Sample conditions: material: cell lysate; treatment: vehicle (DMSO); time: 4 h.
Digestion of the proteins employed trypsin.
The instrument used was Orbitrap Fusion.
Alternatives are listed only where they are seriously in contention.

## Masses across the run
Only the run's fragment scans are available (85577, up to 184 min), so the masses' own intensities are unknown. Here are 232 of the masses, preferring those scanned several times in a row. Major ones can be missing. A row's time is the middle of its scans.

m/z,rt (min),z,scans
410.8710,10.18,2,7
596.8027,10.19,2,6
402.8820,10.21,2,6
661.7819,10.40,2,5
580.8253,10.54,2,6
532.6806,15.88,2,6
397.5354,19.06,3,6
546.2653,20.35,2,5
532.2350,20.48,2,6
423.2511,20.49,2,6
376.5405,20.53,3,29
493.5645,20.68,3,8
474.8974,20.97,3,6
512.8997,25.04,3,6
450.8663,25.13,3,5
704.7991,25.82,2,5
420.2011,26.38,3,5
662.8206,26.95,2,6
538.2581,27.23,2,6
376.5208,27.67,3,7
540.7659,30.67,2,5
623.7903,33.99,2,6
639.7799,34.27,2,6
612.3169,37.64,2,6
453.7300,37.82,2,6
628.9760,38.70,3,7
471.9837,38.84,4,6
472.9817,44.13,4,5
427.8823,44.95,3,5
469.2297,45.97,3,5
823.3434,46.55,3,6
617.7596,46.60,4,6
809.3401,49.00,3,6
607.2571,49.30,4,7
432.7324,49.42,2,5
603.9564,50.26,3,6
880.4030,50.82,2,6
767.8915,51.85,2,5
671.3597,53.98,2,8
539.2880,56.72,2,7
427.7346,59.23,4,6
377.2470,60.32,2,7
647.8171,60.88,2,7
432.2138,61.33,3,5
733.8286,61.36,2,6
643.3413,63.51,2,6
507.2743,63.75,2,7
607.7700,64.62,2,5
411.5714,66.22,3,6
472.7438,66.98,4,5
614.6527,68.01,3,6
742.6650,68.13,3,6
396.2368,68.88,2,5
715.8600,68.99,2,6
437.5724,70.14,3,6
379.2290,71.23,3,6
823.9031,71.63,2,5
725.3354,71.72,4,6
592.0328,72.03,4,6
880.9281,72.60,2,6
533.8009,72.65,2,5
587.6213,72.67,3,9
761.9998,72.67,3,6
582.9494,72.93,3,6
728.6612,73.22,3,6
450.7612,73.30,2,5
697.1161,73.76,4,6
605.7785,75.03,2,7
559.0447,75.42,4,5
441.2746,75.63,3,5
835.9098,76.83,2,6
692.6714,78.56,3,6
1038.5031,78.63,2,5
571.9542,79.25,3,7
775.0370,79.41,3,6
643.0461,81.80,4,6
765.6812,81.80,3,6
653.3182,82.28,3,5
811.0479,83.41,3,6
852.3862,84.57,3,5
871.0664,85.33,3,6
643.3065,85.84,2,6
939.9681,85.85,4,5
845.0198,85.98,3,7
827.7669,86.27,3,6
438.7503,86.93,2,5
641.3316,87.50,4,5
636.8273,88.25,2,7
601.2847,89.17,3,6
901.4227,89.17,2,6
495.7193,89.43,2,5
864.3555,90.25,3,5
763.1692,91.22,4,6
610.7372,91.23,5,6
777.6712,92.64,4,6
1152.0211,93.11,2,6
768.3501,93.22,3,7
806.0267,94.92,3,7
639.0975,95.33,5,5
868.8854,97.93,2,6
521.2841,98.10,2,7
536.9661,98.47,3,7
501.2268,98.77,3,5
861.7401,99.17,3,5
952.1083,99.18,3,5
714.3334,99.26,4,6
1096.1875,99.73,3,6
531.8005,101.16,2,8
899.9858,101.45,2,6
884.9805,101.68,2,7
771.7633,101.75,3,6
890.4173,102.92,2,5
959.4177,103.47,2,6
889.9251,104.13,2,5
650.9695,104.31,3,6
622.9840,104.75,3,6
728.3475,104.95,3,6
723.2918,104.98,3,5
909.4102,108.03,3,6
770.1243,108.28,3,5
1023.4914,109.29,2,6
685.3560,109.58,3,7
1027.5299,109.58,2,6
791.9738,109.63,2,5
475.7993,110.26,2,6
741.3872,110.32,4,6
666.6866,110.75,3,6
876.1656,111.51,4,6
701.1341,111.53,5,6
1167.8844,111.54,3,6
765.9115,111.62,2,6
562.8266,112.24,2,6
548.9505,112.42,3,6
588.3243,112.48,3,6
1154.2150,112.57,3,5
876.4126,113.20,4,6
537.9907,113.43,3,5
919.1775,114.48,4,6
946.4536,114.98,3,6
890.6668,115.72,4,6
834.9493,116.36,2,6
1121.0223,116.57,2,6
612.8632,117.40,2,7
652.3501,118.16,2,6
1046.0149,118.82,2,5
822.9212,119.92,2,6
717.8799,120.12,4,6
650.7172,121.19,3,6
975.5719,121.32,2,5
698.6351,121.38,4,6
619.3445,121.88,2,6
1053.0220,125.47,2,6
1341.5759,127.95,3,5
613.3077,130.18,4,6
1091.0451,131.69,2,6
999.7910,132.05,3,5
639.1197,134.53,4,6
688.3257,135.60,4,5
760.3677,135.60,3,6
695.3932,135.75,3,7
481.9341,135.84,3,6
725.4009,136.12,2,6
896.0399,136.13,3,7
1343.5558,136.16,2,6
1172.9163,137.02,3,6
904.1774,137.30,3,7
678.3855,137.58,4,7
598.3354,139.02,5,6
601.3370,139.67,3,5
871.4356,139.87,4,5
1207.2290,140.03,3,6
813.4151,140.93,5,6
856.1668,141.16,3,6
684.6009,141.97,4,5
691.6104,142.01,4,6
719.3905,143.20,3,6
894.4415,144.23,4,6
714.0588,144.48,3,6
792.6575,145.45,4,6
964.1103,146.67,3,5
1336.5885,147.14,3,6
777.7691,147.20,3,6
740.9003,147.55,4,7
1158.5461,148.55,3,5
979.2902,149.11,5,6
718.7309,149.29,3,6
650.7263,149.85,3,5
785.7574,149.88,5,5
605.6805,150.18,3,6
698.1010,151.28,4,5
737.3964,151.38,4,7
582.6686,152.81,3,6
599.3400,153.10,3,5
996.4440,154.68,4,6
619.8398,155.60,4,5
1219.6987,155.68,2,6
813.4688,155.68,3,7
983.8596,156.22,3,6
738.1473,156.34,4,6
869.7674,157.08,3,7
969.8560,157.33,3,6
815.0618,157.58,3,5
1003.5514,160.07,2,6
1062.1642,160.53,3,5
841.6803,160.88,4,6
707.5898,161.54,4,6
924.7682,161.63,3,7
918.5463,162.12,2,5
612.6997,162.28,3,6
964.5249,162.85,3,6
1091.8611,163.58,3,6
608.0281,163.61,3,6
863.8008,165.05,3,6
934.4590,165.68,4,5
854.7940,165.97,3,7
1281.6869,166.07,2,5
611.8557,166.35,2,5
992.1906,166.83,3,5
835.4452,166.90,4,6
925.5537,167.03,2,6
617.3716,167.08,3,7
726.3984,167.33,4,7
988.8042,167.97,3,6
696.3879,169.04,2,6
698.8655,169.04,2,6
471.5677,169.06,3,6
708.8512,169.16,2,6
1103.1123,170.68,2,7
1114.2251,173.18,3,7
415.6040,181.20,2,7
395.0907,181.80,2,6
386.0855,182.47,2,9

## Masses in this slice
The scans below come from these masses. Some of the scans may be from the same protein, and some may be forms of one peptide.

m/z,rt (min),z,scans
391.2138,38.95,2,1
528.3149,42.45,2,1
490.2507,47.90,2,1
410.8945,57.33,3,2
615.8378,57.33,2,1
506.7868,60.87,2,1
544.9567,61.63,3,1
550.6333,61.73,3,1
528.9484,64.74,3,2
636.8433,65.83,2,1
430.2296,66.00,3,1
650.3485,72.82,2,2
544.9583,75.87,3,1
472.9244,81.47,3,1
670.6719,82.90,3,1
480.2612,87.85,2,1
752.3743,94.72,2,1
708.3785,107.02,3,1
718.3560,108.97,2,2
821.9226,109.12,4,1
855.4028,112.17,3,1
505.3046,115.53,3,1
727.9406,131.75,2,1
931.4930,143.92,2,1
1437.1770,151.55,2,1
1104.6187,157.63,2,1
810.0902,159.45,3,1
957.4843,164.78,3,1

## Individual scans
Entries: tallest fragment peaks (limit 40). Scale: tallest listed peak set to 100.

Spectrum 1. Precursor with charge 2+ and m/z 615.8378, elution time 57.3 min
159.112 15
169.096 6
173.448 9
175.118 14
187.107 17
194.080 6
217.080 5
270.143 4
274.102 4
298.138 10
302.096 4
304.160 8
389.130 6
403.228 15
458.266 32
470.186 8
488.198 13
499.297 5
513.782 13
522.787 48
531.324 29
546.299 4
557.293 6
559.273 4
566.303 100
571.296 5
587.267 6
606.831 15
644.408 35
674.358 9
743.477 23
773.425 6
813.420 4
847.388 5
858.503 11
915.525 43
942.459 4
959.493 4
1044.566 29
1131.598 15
Candidate: VSEGDVIKVER
Probability correct: 99%
Source protein: Large ribosomal subunit protein bL21 (rplU, C0D9K8, [Clostridium] asparagiforme)
Peak labels: a2 159.112, b2-H2O 169.096, y1 175.118, b2 187.107, internal SE 217.080, internal SEG 274.102, b3-H2O 298.138, internal EGD 302.096, y2 304.160, internal SEGD 389.130, y3 403.228, y8 2+ 458.266, b5-H2O 470.186, b5 488.198, y9-H2O 2+ 513.782, y9 2+ 522.787, y4 531.324, y10-H2O 2+ 557.293, a6 559.273, y10 2+ 566.303, b6 587.267, parent-H2O 2+ 606.831, y5 644.408, y6 743.477, y7 858.503, y8 915.525, y9 1044.566, y10 1131.598

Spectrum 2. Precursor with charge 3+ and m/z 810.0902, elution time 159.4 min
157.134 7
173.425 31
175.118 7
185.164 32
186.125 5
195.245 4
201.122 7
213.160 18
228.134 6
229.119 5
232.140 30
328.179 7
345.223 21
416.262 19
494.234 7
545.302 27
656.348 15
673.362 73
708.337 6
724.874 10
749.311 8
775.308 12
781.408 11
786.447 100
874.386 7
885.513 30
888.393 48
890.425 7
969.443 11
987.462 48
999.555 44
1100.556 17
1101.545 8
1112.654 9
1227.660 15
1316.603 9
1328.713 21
Candidate: VISDSEQEVITDLNVIQEALGR
Probability correct: 99%
Source protein: Diguanylate cyclase (GPL26_02990, A0AA41FBW9, Enterocloster citroniae)
Peak labels: y1 175.118, a2 185.164, internal IS 201.122, b2 213.160, internal LN 228.134, internal EV 229.119, y2 232.140, y6-H2O 2+ 328.179, y3 345.223, y4 416.262, y5 545.302, y6 673.362, y7 786.447, y8 885.513, b8 888.393, b9-H2O 969.443, b9 987.462, y9 999.555, y11 1227.660, y12 1328.713

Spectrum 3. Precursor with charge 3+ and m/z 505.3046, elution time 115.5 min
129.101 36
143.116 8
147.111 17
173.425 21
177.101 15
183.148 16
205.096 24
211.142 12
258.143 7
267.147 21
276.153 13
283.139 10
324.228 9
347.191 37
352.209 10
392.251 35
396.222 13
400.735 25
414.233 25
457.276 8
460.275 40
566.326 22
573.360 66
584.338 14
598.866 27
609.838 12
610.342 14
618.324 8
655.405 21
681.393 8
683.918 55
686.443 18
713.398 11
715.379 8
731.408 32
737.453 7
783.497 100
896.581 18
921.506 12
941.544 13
Candidate: FGIGDKLPILIAEK
Probability correct: 99%
Source protein: Aminopeptidase (WMQ36_10240, A0ABV1D4P2, Enterocloster hominis)
Peak labels: y1-H2O 129.101, y1 147.111, a2 177.101, internal LP-CO 183.148, b2 205.096, internal LP 211.142, y2-H2O 258.143, y2 276.153, internal LPI 324.228, y3 347.191, y7 2+ 392.251, internal IGDK 414.233, y4 460.275, y5 573.360, y11 2+ 598.866, b6 618.324, y12 2+ 655.405, y13 2+ 683.918, y6 686.443, b7-H2O 713.398, b7 731.408, y7 783.497, y8 896.581, b9 941.544

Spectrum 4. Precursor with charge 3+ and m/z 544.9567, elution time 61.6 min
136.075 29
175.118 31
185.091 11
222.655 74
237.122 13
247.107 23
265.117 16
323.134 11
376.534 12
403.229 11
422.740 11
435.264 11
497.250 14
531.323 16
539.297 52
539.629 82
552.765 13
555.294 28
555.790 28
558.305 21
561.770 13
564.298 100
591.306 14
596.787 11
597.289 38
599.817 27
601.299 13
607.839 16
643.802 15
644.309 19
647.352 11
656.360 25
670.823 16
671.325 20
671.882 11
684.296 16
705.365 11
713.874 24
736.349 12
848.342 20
Against scan 1, this peptide measures about 402.19 Da heavier. The peaks in common include that scan's y1, y3 and y4.
Candidate: (pyro)-QYKVSEGDVIKVER
Probability correct: 60%
Source protein: Large ribosomal subunit protein bL21 (rplU, C0D9K8, [Clostridium] asparagiforme), if the peptide is right
Peak labels: imm. Y 136.075, y1 175.118, a2 247.107, y3 403.229, y4 531.323, b12-H2O 2+ 656.360

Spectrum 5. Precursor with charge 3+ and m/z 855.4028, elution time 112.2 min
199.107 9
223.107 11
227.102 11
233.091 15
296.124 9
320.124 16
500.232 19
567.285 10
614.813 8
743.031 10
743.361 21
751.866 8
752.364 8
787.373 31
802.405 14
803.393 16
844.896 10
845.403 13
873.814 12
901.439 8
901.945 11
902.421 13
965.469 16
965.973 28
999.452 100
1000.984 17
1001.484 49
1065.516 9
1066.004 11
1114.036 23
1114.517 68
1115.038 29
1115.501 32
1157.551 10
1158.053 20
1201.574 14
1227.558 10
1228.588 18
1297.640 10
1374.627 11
Candidate: YSSPEAGAIADKFIDPDGYYTGAR
Probability correct: 99%
Source protein: Extracellular solute-binding protein (ABID13_004241, A0AA41FGT6, Enterocloster citroniae)
Peak labels: internal PE-CO 199.107, a2 223.107, internal PE 227.102, b2-H2O 233.091, b3-H2O 320.124, y9 2+ 500.232, y5 567.285, y21 3+ 743.031, y13-NH3 2+ 743.361, y13 2+ 751.866, y13 2+ iso1 752.364, y7 787.373, y15 2+ 844.896, y15 2+ iso1 845.403, y16 2+ 901.439, y16 2+ iso1 901.945, y18 2+ 965.469, y18 2+ iso1 965.973, y9 999.452, y19 2+ 1000.984, y20 2+ 1065.516, y21 2+ 1114.036, y22 2+ 1157.551, y22 2+ iso1 1158.053, y11 1227.558, y12 1374.627

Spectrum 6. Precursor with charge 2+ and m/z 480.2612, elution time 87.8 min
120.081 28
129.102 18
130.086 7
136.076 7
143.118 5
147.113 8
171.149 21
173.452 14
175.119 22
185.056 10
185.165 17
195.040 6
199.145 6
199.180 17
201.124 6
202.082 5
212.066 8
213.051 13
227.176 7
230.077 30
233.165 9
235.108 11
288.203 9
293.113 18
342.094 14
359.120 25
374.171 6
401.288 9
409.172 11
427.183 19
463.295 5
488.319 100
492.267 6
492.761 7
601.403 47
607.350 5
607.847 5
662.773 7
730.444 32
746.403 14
Candidate: DNEISLLR
Probability correct: 99%
Source protein: Aminopeptidase (WMQ36_10240, A0ABV1D4P2, Enterocloster hominis)
Peak labels: y1 175.119, internal LL-CO 199.180, internal IS 201.124, a2 202.082, b2-H2O 212.066, b2-NH3 213.051, internal LL 227.176, b2 230.077, y2 288.203, b3-NH3 342.094, b3 359.120, y3 401.288, y4 488.319, y5 601.403, y6 730.444

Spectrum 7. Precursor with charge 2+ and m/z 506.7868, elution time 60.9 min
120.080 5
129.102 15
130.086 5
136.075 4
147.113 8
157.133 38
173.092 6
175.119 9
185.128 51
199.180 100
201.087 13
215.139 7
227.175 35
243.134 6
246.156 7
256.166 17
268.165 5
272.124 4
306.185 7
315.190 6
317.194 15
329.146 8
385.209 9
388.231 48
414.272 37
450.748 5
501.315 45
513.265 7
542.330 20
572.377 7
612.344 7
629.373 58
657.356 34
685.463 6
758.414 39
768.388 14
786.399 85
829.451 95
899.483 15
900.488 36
Candidate: LLEDGAPAVK
Probability correct: 99%
Source protein: Metallo-beta-lactamase domain protein (CLOSTASPAR_02833, C0D0P6, [Clostridium] asparagiforme)
Peak labels: y1-H2O 129.102, y1-NH3 130.086, y1 147.113, a2 199.180, b2 227.175, internal PAV 268.165, y4 414.272, y6 542.330, y7 657.356, y8-H2O 768.388, y8 786.399, y9 899.483
Another precursor seems to contribute: LAAEQLAAAR, 2+, precursor 507.29. Ions: y1 175.119, b2 185.128, y2 246.156, b3 256.166, y3 317.194, b4 385.209, y4 388.231, y5 501.315, b5 513.265, y6 629.373, y7 758.414, y8 829.451, y9 900.488

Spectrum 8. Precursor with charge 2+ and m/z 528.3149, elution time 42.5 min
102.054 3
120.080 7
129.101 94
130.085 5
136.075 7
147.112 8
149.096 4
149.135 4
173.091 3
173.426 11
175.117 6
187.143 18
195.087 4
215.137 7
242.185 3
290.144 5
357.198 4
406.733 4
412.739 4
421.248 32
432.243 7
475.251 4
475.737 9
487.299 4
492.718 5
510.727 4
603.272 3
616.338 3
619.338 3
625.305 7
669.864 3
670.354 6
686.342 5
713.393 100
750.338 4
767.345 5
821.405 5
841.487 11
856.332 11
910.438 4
Candidate: TLKPEIQAR
Probability correct: 80%
Source protein: Diguanylate cyclase (GPL26_02990, A0AA41FBW9, Enterocloster citroniae), if the peptide is right
Peak labels: imm. E 102.054, y1 175.117, a2 187.143, b2 215.137, internal LK 242.185, y6 2+ 357.198, y7-NH3 2+ 412.739, y7 2+ 421.248, y4 487.299, y5 616.338, y6 713.393, y7 841.487

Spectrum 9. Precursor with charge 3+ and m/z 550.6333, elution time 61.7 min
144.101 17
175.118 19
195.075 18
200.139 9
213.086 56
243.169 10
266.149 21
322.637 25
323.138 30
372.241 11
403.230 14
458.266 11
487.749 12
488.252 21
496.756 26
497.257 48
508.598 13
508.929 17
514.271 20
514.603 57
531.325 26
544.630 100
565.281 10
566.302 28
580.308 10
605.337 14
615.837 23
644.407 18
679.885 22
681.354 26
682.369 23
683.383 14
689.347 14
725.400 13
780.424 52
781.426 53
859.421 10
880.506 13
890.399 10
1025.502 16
Relative to scan 1, the neutral mass is about 419.22 Da heavier. Shared peaks include scan 1's y1, y3, y4, y5, y8 2+ and y10 2+.
Candidate: QYKVSEGDVIKVER
Probability correct: 99%
Source protein: Large ribosomal subunit protein bL21 (rplU, C0D9K8, [Clostridium] asparagiforme)
Peak labels: y1 175.118, y6 2+ 372.241, y3 403.230, y8 2+ 458.266, y9-NH3 2+ 514.271, y4 531.325, parent-H2O 3+ 544.630, y10 2+ 566.302, y11 2+ 615.837, y5 644.407, y12 2+ 679.885

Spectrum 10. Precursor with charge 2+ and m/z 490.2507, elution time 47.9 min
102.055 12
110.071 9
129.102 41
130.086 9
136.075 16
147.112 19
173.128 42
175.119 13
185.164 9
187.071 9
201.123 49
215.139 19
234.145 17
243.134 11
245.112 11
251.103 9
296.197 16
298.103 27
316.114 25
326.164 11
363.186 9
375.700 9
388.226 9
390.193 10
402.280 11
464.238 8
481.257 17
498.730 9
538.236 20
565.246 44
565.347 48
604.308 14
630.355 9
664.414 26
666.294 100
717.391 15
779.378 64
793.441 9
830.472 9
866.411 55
Candidate: LSITSDESK
Probability correct: 99%
Source protein: Metallo-beta-lactamase domain protein (CLOSTASPAR_02833, C0D0P6, [Clostridium] asparagiforme)
Peak labels: imm. E 102.055, y1-H2O 129.102, y1-NH3 130.086, y1 147.112, a2 173.128, b2 201.123, internal IT 215.139, y2 234.145, b3-H2O 296.197, y3 363.186, y7 2+ 390.193, y5 565.246, y6 666.294, y7 779.378, y8 866.411

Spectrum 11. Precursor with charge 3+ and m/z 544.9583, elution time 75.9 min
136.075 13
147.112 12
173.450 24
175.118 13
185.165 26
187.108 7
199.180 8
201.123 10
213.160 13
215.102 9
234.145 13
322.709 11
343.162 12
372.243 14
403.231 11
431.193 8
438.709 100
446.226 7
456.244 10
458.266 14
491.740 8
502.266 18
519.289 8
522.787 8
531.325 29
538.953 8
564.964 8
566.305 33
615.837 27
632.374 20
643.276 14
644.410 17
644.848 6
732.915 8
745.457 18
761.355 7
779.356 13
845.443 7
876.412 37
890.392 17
Relative to scan 9, the neutral mass is about 17.02 Da lighter. Recurring here: that scan's y1, y3, y4, y5, y6 2+, y8 2+, y10 2+ and y11 2+.
Candidate: (pyro)-QYKVSEGDVIKVER
Probability correct: 99%
Source protein: Large ribosomal subunit protein bL21 (rplU, C0D9K8, [Clostridium] asparagiforme)
Peak labels: imm. Y 136.075, y1 175.118, y5 2+ 322.709, y6 2+ 372.243, y3 403.231, y8 2+ 458.266, b4 502.266, y9 2+ 522.787, y4 531.325, parent-H2O 3+ 538.953, y10 2+ 566.305, y11 2+ 615.837, y5 644.410, b8 890.392

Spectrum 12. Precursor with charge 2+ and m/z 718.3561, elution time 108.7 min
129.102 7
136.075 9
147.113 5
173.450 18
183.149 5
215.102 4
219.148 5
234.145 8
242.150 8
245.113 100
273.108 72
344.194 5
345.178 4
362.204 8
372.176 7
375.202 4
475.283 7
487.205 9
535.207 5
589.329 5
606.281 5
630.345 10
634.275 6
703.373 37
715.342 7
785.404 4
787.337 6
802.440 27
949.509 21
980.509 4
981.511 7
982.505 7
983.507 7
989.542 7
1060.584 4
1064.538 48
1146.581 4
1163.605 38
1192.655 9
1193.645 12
Candidate: LEEDLGTQLFDR
Probability correct: 40%
Source protein: LysR substrate binding domain protein (CLOSTASPAR_00334, C0CTN6, [Clostridium] asparagiforme), if the peptide is right
Peak labels: b3 372.176, b4 487.205, y8 949.509, y9 1064.538

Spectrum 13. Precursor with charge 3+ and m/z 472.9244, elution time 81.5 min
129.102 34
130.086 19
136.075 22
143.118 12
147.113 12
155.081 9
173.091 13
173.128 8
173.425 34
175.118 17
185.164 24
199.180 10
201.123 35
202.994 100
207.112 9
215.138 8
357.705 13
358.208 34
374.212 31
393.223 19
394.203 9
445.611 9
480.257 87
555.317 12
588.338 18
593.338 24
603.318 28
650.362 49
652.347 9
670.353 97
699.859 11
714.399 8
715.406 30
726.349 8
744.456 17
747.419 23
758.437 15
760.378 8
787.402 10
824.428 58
Candidate: VREGLDPGLSFAR
Probability correct: 99%
Source protein: Aminopeptidase (WMQ36_10240, A0ABV1D4P2, Enterocloster hominis)
Peak labels: internal PG 155.081, internal LS-CO 173.128, y1 175.118, internal LS 201.123, y7 2+ 374.212, y3 393.223, y4 480.257, b5 555.317, y5 593.338, y6 650.362, b6-H2O 652.347, b6 670.353, y7 747.419, b8 824.428

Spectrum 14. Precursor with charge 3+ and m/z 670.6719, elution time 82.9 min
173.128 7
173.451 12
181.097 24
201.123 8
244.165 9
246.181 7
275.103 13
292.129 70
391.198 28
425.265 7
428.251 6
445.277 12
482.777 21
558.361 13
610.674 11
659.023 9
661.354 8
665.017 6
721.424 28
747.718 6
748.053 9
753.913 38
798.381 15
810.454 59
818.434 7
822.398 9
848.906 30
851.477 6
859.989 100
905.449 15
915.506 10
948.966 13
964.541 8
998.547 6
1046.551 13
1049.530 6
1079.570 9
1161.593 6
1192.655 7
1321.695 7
Candidate: LSITSDESKNINFDTTPK
Probability correct: 90%
Source protein: Metallo-beta-lactamase domain protein (CLOSTASPAR_02833, C0D0P6, [Clostridium] asparagiforme)
Peak labels: a2 173.128, b2 201.123, y2 244.165, y4-H2O 428.251, y14 2+ 798.381, y7 822.398, y15 2+ 848.906, y16 2+ 905.449, y17 2+ 948.966, y9 1049.530
Another precursor seems to contribute: YQVIGKEIDDKYIAQVK, 3+, precursor 670.70. Ions: y2 246.181, b2 292.129, b3 391.198, y4 445.277, y5 558.361, y6 721.424, y8 964.541, b9 1046.551, y9 1079.570, y10 1192.655, y11 1321.695

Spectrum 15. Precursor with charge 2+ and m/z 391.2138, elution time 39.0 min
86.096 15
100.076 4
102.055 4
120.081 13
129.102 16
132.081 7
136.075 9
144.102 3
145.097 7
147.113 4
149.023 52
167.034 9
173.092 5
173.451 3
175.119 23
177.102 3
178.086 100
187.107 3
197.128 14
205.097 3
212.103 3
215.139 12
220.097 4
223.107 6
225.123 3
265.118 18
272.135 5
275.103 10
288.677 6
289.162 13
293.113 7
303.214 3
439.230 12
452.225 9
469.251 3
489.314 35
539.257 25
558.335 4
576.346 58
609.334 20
Candidate: ATGIYTR
Probability correct: 70%
Source protein: Metallo-beta-lactamase domain protein (CLOSTASPAR_02833, C0D0P6, [Clostridium] asparagiforme), if the peptide is right
Peak labels: imm. L/I 86.096, imm. Y 136.075, a2 145.097, b2 173.092, y1 175.119, b3-H2O 212.103, y3 439.230, y5 609.334

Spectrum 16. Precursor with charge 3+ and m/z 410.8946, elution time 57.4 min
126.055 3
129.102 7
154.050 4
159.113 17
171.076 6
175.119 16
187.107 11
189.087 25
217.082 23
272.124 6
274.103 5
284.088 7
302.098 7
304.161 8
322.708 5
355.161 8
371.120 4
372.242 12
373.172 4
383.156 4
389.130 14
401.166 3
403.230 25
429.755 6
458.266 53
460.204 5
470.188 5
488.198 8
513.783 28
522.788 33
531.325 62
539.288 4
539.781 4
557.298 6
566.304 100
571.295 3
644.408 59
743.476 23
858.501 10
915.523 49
The same neutral mass as scan 1, in a different charge state and at about the same time. Recurring here: that scan's y4, y5, y6, y7, y8, y8 2+, y9 2+ and y10 2+.
Candidate: VSEGDVIKVER
Probability correct: 99%
Source protein: Large ribosomal subunit protein bL21 (rplU, C0D9K8, [Clostridium] asparagiforme)
Peak labels: a2 159.113, y1 175.119, b2 187.107, internal SE-CO 189.087, internal SE 217.082, internal GDV 272.124, internal SEG 274.103, internal EGD-H2O 284.088, internal EGD 302.098, y2 304.161, y5 2+ 322.708, b4-H2O 355.161, y6 2+ 372.242, b4 373.172, internal SEGD 389.130, internal EGDV 401.166, y3 403.230, y7 2+ 429.755, y8 2+ 458.266, a5 460.204, b5-H2O 470.188, b5 488.198, y9-H2O 2+ 513.783, y9 2+ 522.788, y4 531.325, y10-H2O 2+ 557.298, y10 2+ 566.304, y5 644.408, y6 743.476, y7 858.501, y8 915.523

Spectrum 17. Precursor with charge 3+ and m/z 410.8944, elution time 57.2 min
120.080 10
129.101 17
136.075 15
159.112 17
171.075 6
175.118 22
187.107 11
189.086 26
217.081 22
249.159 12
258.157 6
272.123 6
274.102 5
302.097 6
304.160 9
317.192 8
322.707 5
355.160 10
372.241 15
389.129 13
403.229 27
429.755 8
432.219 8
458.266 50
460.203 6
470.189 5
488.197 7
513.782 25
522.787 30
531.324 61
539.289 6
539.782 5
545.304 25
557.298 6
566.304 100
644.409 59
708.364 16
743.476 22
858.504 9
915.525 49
Same neutral mass as scan 1, at another charge and at about the same time. Recurring here: scan 1's y4, y5, y6, y7, y8, y8 2+, y9 2+ and y10 2+.
Candidate: VSEGDVIKVER
Probability correct: 99%
Source protein: Large ribosomal subunit protein bL21 (rplU, C0D9K8, [Clostridium] asparagiforme)
Peak labels: a2 159.112, y1 175.118, b2 187.107, internal SE-CO 189.086, internal SE 217.081, internal GDV 272.123, internal SEG 274.102, internal EGD 302.097, y2 304.160, y5 2+ 322.707, b4-H2O 355.160, y6 2+ 372.241, internal SEGD 389.129, y3 403.229, y7 2+ 429.755, y8 2+ 458.266, a5 460.203, b5-H2O 470.189, b5 488.197, y9-H2O 2+ 513.782, y9 2+ 522.787, y4 531.324, y10-H2O 2+ 557.298, y10 2+ 566.304, y5 644.409, y6 743.476, y7 858.504, y8 915.525

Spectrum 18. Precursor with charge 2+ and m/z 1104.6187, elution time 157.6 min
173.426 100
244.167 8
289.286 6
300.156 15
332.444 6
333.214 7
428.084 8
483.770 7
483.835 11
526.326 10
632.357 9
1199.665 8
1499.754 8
Candidate: LADIIIAQGNPLEDIWLVSK
Probability correct: 60%
Source protein: Amidohydrolase family protein (CLOSTASPAR_04119, C0D4C5, [Clostridium] asparagiforme), if the peptide is right
Peak labels: b3 300.156, y3 333.214, b5 526.326, y10 1199.665

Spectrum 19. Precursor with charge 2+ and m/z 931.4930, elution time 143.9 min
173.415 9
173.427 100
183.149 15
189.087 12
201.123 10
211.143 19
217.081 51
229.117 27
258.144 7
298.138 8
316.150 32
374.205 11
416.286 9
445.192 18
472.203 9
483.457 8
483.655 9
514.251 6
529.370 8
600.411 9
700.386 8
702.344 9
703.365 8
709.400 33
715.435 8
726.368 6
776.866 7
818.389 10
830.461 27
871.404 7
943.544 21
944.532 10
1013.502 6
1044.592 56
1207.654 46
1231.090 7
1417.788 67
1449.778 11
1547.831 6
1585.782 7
Candidate: SEVEPLYTIDDALGVLK
Probability correct: 99%
Source protein: Metallo-beta-lactamase domain protein (CLOSTASPAR_02833, C0D0P6, [Clostridium] asparagiforme)
Peak labels: internal PL-CO 183.149, a2 189.087, internal EV-CO 201.123, internal PL 211.143, b2 217.081, internal EV 229.117, b3-H2O 298.138, b3 316.150, internal PLY 374.205, y4 416.286, b4 445.192, y5 529.370, y6 600.411, internal PLYTID 703.365, y13 2+ 709.400, y7 715.435, b7 818.389, y8 830.461, y9 943.544, y10 1044.592, y11 1207.654, y13 1417.788

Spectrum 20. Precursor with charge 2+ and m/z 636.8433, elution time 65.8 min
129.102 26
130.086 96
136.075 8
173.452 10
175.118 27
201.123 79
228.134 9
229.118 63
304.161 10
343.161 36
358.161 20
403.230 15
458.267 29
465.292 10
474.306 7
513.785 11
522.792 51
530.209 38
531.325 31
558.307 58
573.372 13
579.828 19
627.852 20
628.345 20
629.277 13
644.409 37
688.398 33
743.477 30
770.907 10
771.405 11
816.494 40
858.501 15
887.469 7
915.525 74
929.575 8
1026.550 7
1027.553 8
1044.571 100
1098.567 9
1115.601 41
Against scan 16, the neutral mass is about 42.01 Da heavier. Recurring here: scan 16's y3, y4, y5, y6, y7, y8, y8 2+ and y9 2+. Shifted by that mass: scan 16's b2 to 229.118, b5 to 530.209.
Candidate: (ac)-VSEGDVIKVER
Probability correct: 80%
Source protein: Large ribosomal subunit protein bL21 (rplU, C0D9K8, [Clostridium] asparagiforme), if the peptide is right
Peak labels: y1 175.118, a2 201.123, b2 229.118, y2 304.161, b3 358.161, y3 403.230, y8 2+ 458.267, y9-H2O 2+ 513.785, y9 2+ 522.792, b5 530.209, y4 531.325, b6 629.277, y5 644.409, y6 743.477, y7 858.501, y8 915.525, y9-H2O 1026.550, y9-H2O iso1 1027.553, y9 1044.571, b10 1098.567

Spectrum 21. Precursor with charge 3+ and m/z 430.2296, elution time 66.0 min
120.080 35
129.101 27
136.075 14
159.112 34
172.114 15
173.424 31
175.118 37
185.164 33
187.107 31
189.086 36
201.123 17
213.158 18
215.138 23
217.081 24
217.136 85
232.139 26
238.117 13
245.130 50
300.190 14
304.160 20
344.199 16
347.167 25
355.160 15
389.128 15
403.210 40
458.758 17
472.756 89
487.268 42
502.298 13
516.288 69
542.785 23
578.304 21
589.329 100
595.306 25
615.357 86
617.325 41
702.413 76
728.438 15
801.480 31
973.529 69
Relative to scan 16, this peptide measures about 58.00 Da heavier. The peaks in common include scan 16's b2, y1 and y2. Moved by the same mass, divided by the ion's charge: scan 16's y4 to 589.329, y5 to 702.413, y6 to 801.480, y7 2+ to 458.758, y8 to 973.529.
Candidate: VSEGDVIK(cm)VER
Probability correct: 75%
Source protein: Large ribosomal subunit protein bL21 (rplU, C0D9K8, [Clostridium] asparagiforme), if the peptide is right
Peak labels: a2 159.112, y1 175.118, b2 187.107, y2 304.160, b4-H2O 355.160, internal SEGD 389.128, y7 2+ 458.758, y8 2+ 487.268, y9-H2O 2+ 542.785, y4 589.329, y10 2+ 595.306, y5 702.413, y6 801.480, y8 973.529

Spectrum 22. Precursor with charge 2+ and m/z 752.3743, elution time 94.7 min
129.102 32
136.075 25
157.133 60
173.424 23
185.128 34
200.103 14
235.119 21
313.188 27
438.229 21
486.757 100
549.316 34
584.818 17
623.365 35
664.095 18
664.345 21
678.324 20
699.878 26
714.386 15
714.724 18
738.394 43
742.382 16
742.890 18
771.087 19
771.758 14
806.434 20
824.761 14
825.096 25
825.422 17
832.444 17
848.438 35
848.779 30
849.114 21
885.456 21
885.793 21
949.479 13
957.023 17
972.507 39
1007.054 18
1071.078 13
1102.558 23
Candidate: no confident match

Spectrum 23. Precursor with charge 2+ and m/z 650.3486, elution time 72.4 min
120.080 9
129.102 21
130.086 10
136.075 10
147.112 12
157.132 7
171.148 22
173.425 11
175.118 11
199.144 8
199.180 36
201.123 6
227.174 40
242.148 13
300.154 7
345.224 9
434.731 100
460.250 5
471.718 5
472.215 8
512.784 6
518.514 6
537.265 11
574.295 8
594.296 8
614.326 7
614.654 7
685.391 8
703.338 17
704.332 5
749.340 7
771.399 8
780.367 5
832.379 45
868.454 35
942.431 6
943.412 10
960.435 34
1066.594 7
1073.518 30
Candidate: ILLQEENDAVR
Probability correct: 99%
Source protein: Aminopeptidase (WMQ36_10240, A0ABV1D4P2, Enterocloster hominis)
Peak labels: y1 175.118, a2 199.180, b2 227.174, internal LQ 242.148, y3 345.224, y4 460.250, y8-H2O 2+ 471.718, y8-NH3 2+ 472.215, y9 2+ 537.265, y5 574.295, y6 703.338, y7 832.379, y8-H2O 942.431, y8-NH3 943.412, y8 960.435, y9 1073.518

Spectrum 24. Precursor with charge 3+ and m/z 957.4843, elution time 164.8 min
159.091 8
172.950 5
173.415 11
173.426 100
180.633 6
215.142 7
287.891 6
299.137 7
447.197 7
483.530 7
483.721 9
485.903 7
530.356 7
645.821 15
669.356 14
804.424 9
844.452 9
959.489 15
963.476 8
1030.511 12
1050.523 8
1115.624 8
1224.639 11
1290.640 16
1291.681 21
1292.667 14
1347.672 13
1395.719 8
Candidate: VLTYDYIINEIWGPYADSNNQILR
Probability correct: 90%
Source protein: Stage 0 sporulation protein A homolog (CLOSTASPAR_06682, C0DBM6, [Clostridium] asparagiforme)
Peak labels: imm. W 159.091, y11 2+ 645.821, y7 844.452, y8 959.489, y9 1030.511, b10 1224.639, y11 1290.640, y12 1347.672

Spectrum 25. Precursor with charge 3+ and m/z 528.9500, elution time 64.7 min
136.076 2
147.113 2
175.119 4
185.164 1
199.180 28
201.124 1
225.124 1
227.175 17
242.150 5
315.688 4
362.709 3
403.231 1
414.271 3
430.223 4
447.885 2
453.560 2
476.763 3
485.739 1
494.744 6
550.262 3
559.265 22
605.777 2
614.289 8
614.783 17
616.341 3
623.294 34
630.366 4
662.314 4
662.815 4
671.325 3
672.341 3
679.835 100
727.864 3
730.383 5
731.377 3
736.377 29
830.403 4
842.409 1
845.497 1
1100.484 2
Compared with scan 23, this peptide measures about 285.15 Da heavier. The peaks in common include that scan's b2 and y1. Moved by the same mass, divided by the ion's charge: that scan's y3 to 630.366 (y5 here), y9 2+ to 679.835 (y11 2+ here).
Candidate: ILLQEENDAVRER
Probability correct: 99%
Source protein: Aminopeptidase (WMQ36_10240, A0ABV1D4P2, Enterocloster hominis)
Peak labels: y1 175.119, a2 199.180, b2 227.175, internal LQ 242.150, y5 2+ 315.688, y7 2+ 430.223, y11 3+ 453.560, y8-H2O 2+ 485.739, y8 2+ 494.744, y9-H2O 2+ 550.262, y9 2+ 559.265, y10-H2O 2+ 614.289, y10-NH3 2+ 614.783, y10 2+ 623.294, y5 630.366, y11-NH3 2+ 671.325, y11 2+ 679.835, y12-NH3 2+ 727.864, y12 2+ 736.377, y7-NH3 842.409

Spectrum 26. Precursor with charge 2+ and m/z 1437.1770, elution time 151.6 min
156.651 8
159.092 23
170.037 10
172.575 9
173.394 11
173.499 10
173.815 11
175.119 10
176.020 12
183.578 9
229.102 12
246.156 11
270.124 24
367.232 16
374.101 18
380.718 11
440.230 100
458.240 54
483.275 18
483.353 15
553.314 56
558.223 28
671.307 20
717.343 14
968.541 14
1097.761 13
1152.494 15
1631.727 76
Candidate: none found

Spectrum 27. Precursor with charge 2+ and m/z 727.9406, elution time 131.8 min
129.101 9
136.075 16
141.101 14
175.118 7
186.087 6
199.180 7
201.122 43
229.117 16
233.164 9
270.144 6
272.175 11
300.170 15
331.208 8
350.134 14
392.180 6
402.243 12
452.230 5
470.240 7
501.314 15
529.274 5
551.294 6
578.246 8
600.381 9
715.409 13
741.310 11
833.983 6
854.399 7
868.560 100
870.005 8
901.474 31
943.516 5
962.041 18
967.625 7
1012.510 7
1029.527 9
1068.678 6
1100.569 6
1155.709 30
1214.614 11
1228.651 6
Candidate: LWSTVPIIVISAR
Probability correct: 90%
Source protein: Stage 0 sporulation protein A homolog (CLOSTASPAR_06682, C0DBM6, [Clostridium] asparagiforme)
Peak labels: y1 175.118, a2 272.175, b2 300.170, b4-H2O 470.240, y8 868.560, y9 967.625, y10 1068.678, y11 1155.709

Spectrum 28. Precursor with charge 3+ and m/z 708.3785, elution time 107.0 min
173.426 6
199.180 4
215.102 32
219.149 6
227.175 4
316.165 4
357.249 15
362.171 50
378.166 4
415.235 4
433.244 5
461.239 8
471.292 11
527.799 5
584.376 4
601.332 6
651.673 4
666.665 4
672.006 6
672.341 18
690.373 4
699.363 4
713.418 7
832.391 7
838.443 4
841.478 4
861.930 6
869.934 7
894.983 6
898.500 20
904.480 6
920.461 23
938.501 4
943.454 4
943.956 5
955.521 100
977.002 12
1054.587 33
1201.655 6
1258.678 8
Candidate: no reliable match

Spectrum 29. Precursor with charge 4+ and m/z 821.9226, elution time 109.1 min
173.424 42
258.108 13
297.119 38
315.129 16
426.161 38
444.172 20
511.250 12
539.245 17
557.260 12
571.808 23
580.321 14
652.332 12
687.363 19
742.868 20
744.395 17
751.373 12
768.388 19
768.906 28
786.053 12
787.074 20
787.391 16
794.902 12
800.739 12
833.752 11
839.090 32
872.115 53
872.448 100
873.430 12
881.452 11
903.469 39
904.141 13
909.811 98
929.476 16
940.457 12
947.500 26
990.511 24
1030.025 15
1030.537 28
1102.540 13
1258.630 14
Candidate: EGQEILVDNNLLSVRDDVDQKGASVEEIAK as its M+1 isotope
Probability correct: 85%
Source protein: Extracellular solute-binding protein (ABID13_004241, A0AA41FGT6, Enterocloster citroniae)
Peak labels: internal QE 258.108, b3-H2O 297.119, b3 315.129, b4-H2O 426.161, b4 444.172, b5-H2O 539.245, b5 557.260, y11-NH3 2+ 571.808, y11 2+ 580.321, b6-H2O 652.332, y13 2+ 687.363, y22 3+ 800.739, y23 3+ 839.090, y24 3+ 872.115, y24 3+ iso1 872.448, y9 903.469, y25 3+ 909.811, y26 3+ 947.500, y27 3+ 990.511, y19 2+ 1030.025

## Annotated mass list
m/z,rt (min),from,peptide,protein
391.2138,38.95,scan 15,ATGIYTR (uncertain),"Metallo-beta-lactamase domain protein (C0D0P6), if the peptide is right"
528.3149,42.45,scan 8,TLKPEIQAR (uncertain),"Diguanylate cyclase (A0AA41FBW9), if the peptide is right"
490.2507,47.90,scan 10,LSITSDESK,Metallo-beta-lactamase domain protein (C0D0P6)
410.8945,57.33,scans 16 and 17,VSEGDVIKVER,rplU
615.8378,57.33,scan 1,VSEGDVIKVER,rplU
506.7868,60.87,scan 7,LLEDGAPAVK,Metallo-beta-lactamase domain protein (C0D0P6)
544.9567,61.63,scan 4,(pyro)-QYKVSEGDVIKVER (uncertain),"rplU, if the peptide is right"
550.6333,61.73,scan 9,QYKVSEGDVIKVER,rplU
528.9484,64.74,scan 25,ILLQEENDAVRER,Aminopeptidase (A0ABV1D4P2)
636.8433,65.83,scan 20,(ac)-VSEGDVIKVER (uncertain),"rplU, if the peptide is right"
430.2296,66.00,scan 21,VSEGDVIK(cm)VER (uncertain),"rplU, if the peptide is right"
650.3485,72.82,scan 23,ILLQEENDAVR,Aminopeptidase (A0ABV1D4P2)
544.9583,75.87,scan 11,(pyro)-QYKVSEGDVIKVER,rplU
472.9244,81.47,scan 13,VREGLDPGLSFAR,Aminopeptidase (A0ABV1D4P2)
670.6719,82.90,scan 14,LSITSDESKNINFDTTPK,Metallo-beta-lactamase domain protein (C0D0P6)
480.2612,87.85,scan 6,DNEISLLR,Aminopeptidase (A0ABV1D4P2)
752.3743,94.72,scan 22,unassigned,-
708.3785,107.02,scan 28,unassigned,-
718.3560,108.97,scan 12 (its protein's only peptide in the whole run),LEEDLGTQLFDR (only a guess),"LysR substrate binding domain protein (C0CTN6), if the peptide is right (rests on one peptide)"
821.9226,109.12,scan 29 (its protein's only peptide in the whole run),EGQEILVDNNLLSVRDDVDQKGASVEEIAK as its M+1 isotope,Extracellular solute-binding protein (A0AA41FGT6) (rests on one peptide)
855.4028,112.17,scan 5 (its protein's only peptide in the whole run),YSSPEAGAIADKFIDPDGYYTGAR,Extracellular solute-binding protein (A0AA41FGT6) (rests on one peptide)
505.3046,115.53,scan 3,FGIGDKLPILIAEK,Aminopeptidase (A0ABV1D4P2)
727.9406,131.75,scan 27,LWSTVPIIVISAR,Stage 0 sporulation protein A homolog (C0DBM6)
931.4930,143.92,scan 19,SEVEPLYTIDDALGVLK,Metallo-beta-lactamase domain protein (C0D0P6)
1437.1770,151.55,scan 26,unassigned,-
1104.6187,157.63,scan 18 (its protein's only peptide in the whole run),LADIIIAQGNPLEDIWLVSK (uncertain),"Amidohydrolase family protein (C0D4C5), if the peptide is right (rests on one peptide)"
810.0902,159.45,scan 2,VISDSEQEVITDLNVIQEALGR,Diguanylate cyclase (A0AA41FBW9)
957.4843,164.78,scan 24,VLTYDYIINEIWGPYADSNNQILR,Stage 0 sporulation protein A homolog (C0DBM6)

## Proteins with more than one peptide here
- Scans 1, 9, 11, 16 and 17: 2 peptides of Large ribosomal subunit protein bL21 (rplU, C0D9K8, [Clostridium] asparagiforme). These scans cover residues 11-24 of its 102 residues. Scans 4, 20 and 21 may belong here too.
- Scans 3, 6, 13, 23 and 25: 5 peptides of Aminopeptidase (WMQ36_10240, A0ABV1D4P2, Enterocloster hominis). These scans cover residues 5-17, 201-213, 663-676 and 708-715 of its 771 residues.
- Scans 5 and 29: 2 peptides of Extracellular solute-binding protein (ABID13_004241, A0AA41FGT6, Enterocloster citroniae). These scans cover residues 144-167 and 315-344 of its 370 residues.
- Scans 7, 10, 14 and 19: 4 peptides of Metallo-beta-lactamase domain protein (CLOSTASPAR_02833, C0D0P6, [Clostridium] asparagiforme). These scans cover residues 119-135, 320-337 and 380-389 of its 535 residues. Scan 15 may belong here too.
- Scans 24 and 27: 2 peptides of Stage 0 sporulation protein A homolog (CLOSTASPAR_06682, C0DBM6, [Clostridium] asparagiforme). These scans cover residues 72-84 and 175-198 of its 231 residues.